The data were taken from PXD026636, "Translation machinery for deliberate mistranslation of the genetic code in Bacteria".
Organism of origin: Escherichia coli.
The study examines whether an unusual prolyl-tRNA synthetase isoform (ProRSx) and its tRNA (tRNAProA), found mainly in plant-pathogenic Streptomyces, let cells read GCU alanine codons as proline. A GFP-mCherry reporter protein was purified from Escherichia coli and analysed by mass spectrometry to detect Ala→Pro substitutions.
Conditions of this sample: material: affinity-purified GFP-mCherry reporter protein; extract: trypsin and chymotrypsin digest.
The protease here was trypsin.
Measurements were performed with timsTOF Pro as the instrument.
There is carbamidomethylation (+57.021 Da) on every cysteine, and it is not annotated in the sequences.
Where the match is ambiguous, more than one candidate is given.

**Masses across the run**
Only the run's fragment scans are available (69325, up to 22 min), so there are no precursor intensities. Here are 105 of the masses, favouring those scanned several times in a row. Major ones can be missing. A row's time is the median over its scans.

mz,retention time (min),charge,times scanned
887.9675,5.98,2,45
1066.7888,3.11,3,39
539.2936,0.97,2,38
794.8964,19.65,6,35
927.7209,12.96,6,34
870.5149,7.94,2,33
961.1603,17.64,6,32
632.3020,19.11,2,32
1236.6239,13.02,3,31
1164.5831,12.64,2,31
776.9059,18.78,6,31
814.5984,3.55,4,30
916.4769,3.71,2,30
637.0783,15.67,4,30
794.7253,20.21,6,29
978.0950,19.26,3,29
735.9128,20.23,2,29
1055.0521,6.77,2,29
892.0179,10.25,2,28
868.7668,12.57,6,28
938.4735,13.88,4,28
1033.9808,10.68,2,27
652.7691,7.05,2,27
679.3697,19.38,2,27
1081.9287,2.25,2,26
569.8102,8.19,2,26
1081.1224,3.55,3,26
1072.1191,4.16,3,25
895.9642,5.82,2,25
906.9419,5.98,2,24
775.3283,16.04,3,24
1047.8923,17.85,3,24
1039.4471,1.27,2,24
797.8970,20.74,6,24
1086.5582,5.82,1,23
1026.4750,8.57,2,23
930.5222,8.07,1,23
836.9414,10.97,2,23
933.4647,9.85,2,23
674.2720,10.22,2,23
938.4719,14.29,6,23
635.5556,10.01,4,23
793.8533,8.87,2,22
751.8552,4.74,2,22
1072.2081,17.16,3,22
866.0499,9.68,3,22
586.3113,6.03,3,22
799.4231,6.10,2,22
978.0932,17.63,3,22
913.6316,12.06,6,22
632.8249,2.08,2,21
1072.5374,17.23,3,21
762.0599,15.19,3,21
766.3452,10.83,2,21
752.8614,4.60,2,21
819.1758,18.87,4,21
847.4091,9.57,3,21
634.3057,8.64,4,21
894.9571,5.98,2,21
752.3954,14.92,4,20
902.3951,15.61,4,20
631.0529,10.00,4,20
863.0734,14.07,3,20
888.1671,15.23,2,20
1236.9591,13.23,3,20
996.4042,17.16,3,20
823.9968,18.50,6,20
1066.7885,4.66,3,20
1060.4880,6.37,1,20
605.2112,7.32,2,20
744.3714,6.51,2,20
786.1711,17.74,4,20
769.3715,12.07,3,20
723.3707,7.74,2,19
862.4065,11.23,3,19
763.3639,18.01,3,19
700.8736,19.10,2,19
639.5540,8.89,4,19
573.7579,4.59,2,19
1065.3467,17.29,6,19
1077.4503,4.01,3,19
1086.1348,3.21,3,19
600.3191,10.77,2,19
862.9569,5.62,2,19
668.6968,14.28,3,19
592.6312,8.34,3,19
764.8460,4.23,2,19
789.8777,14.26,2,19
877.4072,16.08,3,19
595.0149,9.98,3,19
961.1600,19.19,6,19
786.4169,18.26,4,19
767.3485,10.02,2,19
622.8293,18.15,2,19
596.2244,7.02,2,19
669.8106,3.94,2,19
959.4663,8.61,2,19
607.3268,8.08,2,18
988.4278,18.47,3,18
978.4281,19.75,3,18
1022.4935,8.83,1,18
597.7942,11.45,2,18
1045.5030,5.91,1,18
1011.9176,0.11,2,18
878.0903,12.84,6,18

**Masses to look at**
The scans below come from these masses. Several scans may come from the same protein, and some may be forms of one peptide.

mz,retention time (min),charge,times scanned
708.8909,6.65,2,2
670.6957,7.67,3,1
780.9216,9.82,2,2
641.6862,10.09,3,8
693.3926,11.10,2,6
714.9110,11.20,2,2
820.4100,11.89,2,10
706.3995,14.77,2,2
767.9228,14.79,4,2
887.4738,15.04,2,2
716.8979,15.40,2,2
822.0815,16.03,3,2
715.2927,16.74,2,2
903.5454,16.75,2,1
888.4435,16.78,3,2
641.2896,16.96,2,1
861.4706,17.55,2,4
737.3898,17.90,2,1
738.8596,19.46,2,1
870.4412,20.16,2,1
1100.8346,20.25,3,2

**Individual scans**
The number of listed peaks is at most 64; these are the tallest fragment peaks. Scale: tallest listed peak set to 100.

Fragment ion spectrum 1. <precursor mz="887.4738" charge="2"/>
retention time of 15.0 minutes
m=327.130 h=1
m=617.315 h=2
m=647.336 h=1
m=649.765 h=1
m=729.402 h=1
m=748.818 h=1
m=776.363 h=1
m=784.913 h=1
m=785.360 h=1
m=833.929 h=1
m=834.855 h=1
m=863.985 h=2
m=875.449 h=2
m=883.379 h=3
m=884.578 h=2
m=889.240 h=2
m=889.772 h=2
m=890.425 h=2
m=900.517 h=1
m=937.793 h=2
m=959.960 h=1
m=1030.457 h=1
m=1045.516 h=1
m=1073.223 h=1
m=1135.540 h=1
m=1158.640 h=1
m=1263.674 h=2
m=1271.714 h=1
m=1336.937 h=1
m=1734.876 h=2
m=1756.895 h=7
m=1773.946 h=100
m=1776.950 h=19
Annotation: 1773.946 p; 875.449 y8; 1158.640 y11; 1271.714 y12; 776.363 y7; 647.336 y6; 729.402 b6
Ranked matches: {"MNKEILAVVEAVSNEK": 0.90}
Source protein: Transcription termination/antitermination protein NusA (nusA, P0AFF8)

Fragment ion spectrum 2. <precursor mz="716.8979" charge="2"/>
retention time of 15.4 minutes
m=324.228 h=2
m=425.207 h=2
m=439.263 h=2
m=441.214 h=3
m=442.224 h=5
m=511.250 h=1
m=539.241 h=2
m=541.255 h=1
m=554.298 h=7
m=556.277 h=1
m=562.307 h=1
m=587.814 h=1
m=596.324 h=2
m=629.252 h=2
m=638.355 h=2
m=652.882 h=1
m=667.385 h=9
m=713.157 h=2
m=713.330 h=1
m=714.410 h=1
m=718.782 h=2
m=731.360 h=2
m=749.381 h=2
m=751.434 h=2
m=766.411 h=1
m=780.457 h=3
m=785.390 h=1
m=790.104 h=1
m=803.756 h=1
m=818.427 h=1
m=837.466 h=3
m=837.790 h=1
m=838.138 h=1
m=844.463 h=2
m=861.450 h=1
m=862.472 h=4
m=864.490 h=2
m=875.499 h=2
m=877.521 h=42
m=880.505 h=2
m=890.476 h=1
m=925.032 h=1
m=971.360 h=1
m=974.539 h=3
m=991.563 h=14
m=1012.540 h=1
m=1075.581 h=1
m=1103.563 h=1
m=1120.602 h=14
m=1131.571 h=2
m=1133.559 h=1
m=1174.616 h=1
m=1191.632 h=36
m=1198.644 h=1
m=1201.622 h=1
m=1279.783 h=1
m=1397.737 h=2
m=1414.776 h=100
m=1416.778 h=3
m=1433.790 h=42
Annotation: 877.521 y7; 1191.632 y10; 1120.602 y9; 991.563 y8; 667.385 y5; 554.298 y4; 442.224 b4; 862.472 b8-NH3; 974.539 y8-NH3; 441.214 y3; 780.457 y6; 596.324 y10++; 539.241 b5-NH3; 439.263 y7++; 749.381 b7-NH3; 425.207 b4-NH3; 324.228 int. PIL; 766.411 b7; 1174.616 y10-NH3; 556.277 b5; 587.814 y10-NH3++; 1103.563 y9-NH3
Ranked matches: {"QIAENPILLYMK": 0.99}
Source protein: Glutaredoxin 4 (grxD, P0AC71)

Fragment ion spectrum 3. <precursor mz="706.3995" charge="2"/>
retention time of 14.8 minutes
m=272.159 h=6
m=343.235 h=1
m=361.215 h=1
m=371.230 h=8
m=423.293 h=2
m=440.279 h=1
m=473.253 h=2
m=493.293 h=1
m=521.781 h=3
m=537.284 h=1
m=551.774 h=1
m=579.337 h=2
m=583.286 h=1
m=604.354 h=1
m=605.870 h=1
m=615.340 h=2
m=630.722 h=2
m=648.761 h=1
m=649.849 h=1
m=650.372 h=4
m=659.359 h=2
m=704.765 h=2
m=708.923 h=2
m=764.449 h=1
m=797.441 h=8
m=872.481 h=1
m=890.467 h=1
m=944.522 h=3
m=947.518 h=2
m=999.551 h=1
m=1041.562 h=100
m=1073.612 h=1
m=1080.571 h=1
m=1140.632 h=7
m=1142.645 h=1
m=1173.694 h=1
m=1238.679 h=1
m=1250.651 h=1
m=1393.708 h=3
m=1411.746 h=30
Annotation: 1041.562 y9; 797.441 y7; 371.230 b4; 1140.632 y10; 272.159 b3; 650.372 y6; 944.522 y8; 579.337 y5; 615.340 b6; 343.235 a4; 890.467 b9; 872.481 b9-H2O
Ranked matches: {"SALVPFFAGIPHR": 0.99}
Source protein: Lipopolysaccharide heptosyltransferase 2 (waaF, P37692)

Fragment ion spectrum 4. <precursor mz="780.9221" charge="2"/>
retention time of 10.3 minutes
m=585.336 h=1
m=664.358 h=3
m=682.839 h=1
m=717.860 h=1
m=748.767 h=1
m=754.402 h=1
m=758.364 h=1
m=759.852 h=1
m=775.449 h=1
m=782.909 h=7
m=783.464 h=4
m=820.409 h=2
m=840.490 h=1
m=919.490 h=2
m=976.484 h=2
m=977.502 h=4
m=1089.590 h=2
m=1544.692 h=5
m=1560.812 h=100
Annotation: 820.409 y8; 1089.590 y11; 919.490 y9; 585.336 b5; 840.490 b8
Ranked matches: {"SKQQIGVVGMAVMGR": 0.90}
Source protein: 6-phosphogluconate dehydrogenase, decarboxylating (gnd, P00350)

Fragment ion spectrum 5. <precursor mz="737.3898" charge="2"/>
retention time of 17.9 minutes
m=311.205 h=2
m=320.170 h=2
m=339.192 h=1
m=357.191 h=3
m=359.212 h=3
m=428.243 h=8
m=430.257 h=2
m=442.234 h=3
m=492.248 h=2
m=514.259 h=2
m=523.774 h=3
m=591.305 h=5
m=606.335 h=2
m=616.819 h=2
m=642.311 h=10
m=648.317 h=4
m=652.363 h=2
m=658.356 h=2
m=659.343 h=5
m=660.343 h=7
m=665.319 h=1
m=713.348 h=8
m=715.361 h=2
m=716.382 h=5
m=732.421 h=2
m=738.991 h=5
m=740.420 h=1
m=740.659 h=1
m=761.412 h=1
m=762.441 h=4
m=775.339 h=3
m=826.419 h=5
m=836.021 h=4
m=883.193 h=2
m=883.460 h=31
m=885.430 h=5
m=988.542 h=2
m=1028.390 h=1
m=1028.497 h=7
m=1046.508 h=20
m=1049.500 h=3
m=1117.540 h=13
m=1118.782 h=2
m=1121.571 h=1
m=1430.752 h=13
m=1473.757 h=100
Annotation: 1473.757 p; 883.460 y8; 1046.508 y9; 1117.540 y10; 642.311 y5; 428.243 b4; 713.348 y6; 826.419 y7; 591.305 b5; 659.343 y12++; 442.234 y8++; 523.774 y9++; 514.259 y4; 761.412 b7
Ranked matches: {"[Carbamyl]-LSIAYGIAQAMHR": 0.90}
Source protein: Enoyl-[acyl-carrier-protein] reductase [NADH] FabI (fabI, P0AEK5)

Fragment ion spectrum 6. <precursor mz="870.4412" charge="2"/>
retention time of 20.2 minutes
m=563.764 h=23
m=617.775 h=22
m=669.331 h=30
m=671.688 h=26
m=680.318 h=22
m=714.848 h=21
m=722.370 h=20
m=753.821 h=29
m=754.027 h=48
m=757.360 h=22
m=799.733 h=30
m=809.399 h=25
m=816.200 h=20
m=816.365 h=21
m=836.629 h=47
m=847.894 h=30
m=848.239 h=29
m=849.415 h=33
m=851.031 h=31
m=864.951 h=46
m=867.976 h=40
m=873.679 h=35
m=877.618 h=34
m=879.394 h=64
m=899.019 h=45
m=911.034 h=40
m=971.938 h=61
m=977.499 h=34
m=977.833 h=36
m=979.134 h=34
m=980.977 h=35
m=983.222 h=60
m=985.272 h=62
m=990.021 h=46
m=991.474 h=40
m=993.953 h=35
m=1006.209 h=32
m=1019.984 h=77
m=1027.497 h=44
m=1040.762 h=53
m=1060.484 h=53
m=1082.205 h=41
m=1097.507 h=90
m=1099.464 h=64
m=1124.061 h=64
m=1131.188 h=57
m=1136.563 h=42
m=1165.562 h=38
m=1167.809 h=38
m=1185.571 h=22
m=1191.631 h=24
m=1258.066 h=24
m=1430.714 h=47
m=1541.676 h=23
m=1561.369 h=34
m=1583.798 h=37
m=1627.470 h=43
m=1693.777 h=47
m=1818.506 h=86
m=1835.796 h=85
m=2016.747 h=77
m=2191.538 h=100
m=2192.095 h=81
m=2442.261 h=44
Annotation: 977.499 b9; 849.415 y7
Ranked matches: {"ASFDKANRSSIHSYR picked at isotope +1": 0.60, "none of these": 0.40}
Source protein: 2-dehydro-3-deoxyphosphooctonate aldolase (kdsA, Q8XDE7), if the peptide is right

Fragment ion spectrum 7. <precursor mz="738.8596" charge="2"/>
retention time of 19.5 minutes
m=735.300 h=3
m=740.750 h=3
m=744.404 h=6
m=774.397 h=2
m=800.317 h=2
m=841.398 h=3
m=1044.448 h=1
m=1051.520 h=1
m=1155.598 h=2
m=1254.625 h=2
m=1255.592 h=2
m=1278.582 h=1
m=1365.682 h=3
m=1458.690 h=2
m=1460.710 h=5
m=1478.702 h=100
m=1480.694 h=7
Annotation: no ion series assigned
Ranked matches: not identified

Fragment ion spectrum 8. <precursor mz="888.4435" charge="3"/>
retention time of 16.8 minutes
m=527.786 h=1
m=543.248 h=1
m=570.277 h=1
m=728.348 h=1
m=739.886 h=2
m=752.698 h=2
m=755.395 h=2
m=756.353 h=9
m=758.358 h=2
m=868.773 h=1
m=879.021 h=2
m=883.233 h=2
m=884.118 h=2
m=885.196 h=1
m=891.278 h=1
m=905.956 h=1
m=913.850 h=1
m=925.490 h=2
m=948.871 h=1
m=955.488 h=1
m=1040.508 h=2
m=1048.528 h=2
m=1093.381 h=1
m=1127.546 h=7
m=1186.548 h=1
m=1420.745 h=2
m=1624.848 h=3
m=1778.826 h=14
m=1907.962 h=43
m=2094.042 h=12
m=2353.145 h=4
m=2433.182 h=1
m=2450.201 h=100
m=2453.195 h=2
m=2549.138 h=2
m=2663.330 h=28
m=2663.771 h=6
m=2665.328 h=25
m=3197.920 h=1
Annotation: 2450.201 y22; 1907.962 y18; 1778.826 b17-NH3; 2094.042 y19; 756.353 b7; 1127.546 y20++; 2353.145 y21; 1624.848 y16; 755.395 y7; 925.490 y9; 1420.745 y14; 2433.182 y22-NH3; 1186.548 b10; 570.277 b6; 905.956 y17++
Ranked matches: {"GGVPVCWPWFGPAAQQGLPAHGFAR": 0.90}
Source protein: Putative glucose-6-phosphate 1-epimerase (yeaD, P39173)

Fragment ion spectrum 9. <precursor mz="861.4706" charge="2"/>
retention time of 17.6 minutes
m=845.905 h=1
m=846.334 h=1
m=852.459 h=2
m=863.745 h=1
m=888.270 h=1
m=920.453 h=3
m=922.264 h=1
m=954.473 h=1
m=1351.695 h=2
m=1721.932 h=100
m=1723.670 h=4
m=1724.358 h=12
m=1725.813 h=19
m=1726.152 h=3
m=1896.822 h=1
Annotation: 1721.932 p; 1351.695 y13; 852.459 p-H2O++
Ranked matches: {"EKIFEALESALATATK": 0.60, "none of these": 0.40}
Source protein: Transcription termination/antitermination protein NusA (nusA, P0AFF8), if the peptide is right

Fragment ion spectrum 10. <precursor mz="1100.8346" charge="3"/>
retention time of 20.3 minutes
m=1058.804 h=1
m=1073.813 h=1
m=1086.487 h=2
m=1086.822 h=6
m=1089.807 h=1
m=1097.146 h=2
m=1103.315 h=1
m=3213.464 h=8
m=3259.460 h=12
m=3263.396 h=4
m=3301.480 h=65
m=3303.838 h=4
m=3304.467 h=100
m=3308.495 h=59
Annotation: no ion series assigned
Ranked matches: no reliable match

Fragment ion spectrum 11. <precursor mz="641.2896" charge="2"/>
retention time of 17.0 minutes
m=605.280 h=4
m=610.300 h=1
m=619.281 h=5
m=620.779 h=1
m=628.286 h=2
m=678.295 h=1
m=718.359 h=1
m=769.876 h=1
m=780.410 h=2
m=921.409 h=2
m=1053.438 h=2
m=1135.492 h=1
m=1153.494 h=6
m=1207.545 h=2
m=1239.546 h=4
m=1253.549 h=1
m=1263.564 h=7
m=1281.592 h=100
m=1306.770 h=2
Annotation: no ion series assigned
Ranked matches: unknown

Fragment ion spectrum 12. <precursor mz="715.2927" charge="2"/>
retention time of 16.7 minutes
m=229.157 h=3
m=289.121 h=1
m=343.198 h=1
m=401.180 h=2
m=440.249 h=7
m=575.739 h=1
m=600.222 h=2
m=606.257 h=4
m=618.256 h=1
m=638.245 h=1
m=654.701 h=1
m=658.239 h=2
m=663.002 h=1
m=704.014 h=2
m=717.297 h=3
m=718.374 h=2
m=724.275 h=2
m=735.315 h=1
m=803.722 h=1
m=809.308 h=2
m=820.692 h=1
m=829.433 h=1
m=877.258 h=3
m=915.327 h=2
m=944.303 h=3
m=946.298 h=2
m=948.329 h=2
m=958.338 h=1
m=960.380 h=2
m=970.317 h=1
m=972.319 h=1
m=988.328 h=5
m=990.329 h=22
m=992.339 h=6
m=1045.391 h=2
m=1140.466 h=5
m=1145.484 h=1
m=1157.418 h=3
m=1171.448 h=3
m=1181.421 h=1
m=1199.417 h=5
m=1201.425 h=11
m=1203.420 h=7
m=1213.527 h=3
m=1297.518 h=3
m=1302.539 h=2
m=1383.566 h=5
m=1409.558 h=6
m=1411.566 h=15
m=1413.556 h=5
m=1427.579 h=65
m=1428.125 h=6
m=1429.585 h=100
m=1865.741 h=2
Annotation: no ion series assigned
Ranked matches: no peptide assigned

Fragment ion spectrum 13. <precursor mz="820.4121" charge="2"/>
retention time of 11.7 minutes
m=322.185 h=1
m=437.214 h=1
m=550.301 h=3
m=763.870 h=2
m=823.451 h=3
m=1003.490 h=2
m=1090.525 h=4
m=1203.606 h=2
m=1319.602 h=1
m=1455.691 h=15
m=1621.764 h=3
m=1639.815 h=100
Annotation: 1639.815 p; 1455.691 y13; 1090.525 y10; 550.301 b5; 1003.490 y9; 1203.606 y11; 763.870 y14++; 322.185 b3; 437.214 b4
Ranked matches: {"IAHDISSYSFVAMAK": 0.90}
Source protein: Enoyl-[acyl-carrier-protein] reductase [NADH] FabI (fabI, P0AEK5)

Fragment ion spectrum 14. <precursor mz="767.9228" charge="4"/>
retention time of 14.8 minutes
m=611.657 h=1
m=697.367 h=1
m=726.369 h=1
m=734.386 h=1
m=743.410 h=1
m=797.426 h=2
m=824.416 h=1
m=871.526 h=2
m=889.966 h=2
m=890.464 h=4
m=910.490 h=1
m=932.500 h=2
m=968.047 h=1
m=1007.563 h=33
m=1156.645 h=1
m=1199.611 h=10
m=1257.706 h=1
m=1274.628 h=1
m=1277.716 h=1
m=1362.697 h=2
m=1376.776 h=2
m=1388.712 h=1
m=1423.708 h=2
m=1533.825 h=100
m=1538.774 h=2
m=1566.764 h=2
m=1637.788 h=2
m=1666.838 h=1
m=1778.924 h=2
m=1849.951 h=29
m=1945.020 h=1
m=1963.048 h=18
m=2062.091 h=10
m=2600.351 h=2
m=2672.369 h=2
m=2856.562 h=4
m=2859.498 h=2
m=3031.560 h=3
Annotation: 1007.563 y9; 1849.951 b18; 1963.048 b19; 2062.091 b20; 2856.562 y27; 2672.369 y25; 932.500 b27+++; 797.426 y7; 1376.776 b13; 889.966 b17++; 1778.924 b17; 1945.020 b19-H2O; 1277.716 b12
Ranked matches: {"VLALAALHHHVDVASEDALVPLASHLDVR": 0.90}
Source protein: Cytidylate kinase (cmk, P0A6I2)

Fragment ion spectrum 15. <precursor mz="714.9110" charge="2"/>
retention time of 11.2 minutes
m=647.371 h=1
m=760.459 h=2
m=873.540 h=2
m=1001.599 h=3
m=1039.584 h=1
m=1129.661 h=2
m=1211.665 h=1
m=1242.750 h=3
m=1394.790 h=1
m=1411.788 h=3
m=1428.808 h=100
Annotation: 1428.808 p; 1001.599 y9; 1242.750 y11; 1129.661 y10; 760.459 y7; 873.540 y8; 647.371 y6; 1211.665 b11; 1039.584 b9
Ranked matches: {"GELQQLIKETAAK": 0.90}
Source protein: Glutaredoxin 4 (grxD, P0AC71)

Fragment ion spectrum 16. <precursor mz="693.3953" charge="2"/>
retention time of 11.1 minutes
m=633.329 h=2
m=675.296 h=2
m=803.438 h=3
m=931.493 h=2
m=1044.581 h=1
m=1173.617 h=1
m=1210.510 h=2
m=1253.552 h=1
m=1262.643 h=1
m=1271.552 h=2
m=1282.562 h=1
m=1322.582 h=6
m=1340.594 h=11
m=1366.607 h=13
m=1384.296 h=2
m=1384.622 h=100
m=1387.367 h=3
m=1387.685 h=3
Annotation: 803.438 y9; 633.329 y7; 931.493 y10; 1173.617 y12; 1044.581 y11
Ranked matches: {"VIELQGIAGTSAAR": 0.90}
Source protein: Ribose import binding protein RbsB (rbsB, P02925)

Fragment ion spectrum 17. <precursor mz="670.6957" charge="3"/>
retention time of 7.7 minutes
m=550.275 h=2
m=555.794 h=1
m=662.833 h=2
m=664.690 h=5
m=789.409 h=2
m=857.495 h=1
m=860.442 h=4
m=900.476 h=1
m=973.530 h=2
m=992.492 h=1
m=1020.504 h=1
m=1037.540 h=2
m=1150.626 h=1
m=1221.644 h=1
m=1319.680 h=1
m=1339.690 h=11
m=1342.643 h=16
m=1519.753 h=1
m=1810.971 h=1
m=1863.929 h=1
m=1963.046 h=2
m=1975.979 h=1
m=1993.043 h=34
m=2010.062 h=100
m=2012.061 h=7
Annotation: 2010.062 p; 664.690 p-H2O+++; 860.442 y9; 1037.540 b10; 973.530 y10; 789.409 y8; 1810.971 y18; 900.476 b9; 1020.504 b10-NH3; 1863.929 b19; 1150.626 b11; 555.794 y11++; 1519.753 b15-H2O; 1221.644 b12
Ranked matches: {"QATKGEVVSHIASDNVLGGK": 0.90}
Source protein: Ribose import binding protein RbsB (rbsB, P02925)

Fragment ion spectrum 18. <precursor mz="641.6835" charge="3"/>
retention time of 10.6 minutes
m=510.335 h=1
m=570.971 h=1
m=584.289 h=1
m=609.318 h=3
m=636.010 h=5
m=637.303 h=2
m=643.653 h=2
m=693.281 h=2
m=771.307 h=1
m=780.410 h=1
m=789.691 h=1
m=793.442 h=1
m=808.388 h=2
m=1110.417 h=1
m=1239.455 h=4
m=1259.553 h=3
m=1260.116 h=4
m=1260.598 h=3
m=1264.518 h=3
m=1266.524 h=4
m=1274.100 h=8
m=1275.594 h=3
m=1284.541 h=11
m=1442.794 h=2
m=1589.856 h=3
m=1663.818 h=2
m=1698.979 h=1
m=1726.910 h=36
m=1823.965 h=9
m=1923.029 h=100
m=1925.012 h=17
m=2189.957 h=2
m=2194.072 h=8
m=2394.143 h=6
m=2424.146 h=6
Annotation: 1923.029 p; 1726.910 y14; 1823.965 y15; 636.010 p-NH3+++; 1589.856 y13; 1442.794 y12; 1663.818 b14; 510.335 y4
Ranked matches: {"VPHFGYADRIQEIHIK": 0.90}
Source protein: Phosphoheptose isomerase (gmhA, P63225)

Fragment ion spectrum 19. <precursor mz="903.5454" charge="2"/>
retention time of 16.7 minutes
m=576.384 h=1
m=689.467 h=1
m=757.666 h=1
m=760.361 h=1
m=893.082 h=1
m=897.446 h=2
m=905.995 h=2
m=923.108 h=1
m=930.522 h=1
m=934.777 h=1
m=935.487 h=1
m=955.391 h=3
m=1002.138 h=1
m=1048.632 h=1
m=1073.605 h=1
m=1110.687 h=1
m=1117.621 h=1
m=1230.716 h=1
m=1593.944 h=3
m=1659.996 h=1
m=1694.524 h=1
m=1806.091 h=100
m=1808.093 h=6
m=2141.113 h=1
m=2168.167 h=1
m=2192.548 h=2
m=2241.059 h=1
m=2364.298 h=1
Annotation: 1806.091 p; 1593.944 y13; 576.384 b5; 689.467 b6; 1659.996 b14; 1117.621 y9; 1230.716 y10
Ranked matches: {"VIHILIQLIEKEMVK": 0.90}
Source protein: Phosphoheptose isomerase (gmhA, P63225)

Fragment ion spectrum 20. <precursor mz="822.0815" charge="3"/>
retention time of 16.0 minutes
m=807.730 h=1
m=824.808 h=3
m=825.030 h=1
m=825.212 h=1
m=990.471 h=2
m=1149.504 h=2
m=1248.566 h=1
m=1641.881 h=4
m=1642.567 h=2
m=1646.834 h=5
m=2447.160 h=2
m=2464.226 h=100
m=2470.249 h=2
Annotation: 2464.226 p; 1149.504 b10; 990.471 y10; 1248.566 b11
Ranked matches: {"KDEDGNYLVDVILDEAANKGTGK": 0.60, "none of these": 0.40}
Source protein: 6-phosphogluconate dehydrogenase, decarboxylating (gnd, P00350), if the peptide is right

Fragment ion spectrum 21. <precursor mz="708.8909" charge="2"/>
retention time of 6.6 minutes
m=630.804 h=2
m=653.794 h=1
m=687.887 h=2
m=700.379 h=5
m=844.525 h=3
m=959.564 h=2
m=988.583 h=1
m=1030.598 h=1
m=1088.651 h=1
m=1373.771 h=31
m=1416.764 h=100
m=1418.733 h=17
Annotation: 1416.764 p; 700.379 p-NH3++; 844.525 y7; 959.564 y8; 1030.598 y9
Ranked matches: {"GVETADKVLK[Carbamyl]GEK": 0.15, "GVETADK[Carbamyl]VLKGEK": 0.15, "none of these": 0.70}
Too few site-determining ions to place the modification firmly.
Source protein: Ribose import binding protein RbsB (rbsB, P02925), if the peptide is right

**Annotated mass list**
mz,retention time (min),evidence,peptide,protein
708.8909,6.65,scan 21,GVETADKVLK[Carbamyl]GEK (only a guess),"rbsB, if the peptide is right"
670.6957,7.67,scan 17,QATKGEVVSHIASDNVLGGK,rbsB
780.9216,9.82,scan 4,SKQQIGVVGMAVMGR,gnd
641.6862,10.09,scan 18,VPHFGYADRIQEIHIK,gmhA
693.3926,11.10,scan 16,VIELQGIAGTSAAR,rbsB
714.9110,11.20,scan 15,GELQQLIKETAAK,grxD
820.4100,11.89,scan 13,IAHDISSYSFVAMAK,fabI
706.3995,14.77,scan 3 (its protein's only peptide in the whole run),SALVPFFAGIPHR,waaF (rests on one peptide)
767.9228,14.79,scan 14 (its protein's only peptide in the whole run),VLALAALHHHVDVASEDALVPLASHLDVR,cmk (rests on one peptide)
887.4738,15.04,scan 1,MNKEILAVVEAVSNEK,nusA
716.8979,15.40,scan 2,QIAENPILLYMK,grxD
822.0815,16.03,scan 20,KDEDGNYLVDVILDEAANKGTGK (uncertain),"gnd, if the peptide is right"
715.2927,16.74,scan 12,unlabelled,-
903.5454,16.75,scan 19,VIHILIQLIEKEMVK,gmhA
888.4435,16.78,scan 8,GGVPVCWPWFGPAAQQGLPAHGFAR,yeaD
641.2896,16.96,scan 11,unlabelled,-
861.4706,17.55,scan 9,EKIFEALESALATATK (uncertain),"nusA, if the peptide is right"
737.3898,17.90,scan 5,[Carbamyl]-LSIAYGIAQAMHR,fabI
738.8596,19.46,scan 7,unlabelled,-
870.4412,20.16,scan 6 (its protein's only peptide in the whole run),ASFDKANRSSIHSYR picked at isotope +1 (uncertain),"kdsA, if the peptide is right (rests on one peptide)"
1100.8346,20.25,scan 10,unlabelled,-

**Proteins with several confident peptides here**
- Scans 2 and 15: 2 peptides of Glutaredoxin 4 (grxD, P0AC71). These scans cover residues 11-22 and 94-106 of its 115 residues.
- Scans 5 and 13: 2 peptides of Enoyl-[acyl-carrier-protein] reductase [NADH] FabI (fabI, P0AEK5). These scans cover residues 18-30 and 115-129 of its 262 residues.
- Scans 16 and 17: 2 peptides of Ribose import binding protein RbsB (rbsB, P02925). These scans cover residues 116-135 and 151-164 of its 296 residues. Scan 21 may belong here too.
- Scans 18 and 19: 2 peptides of Phosphoheptose isomerase (gmhA, P63225). These scans cover residues 162-192 of its 192 residues.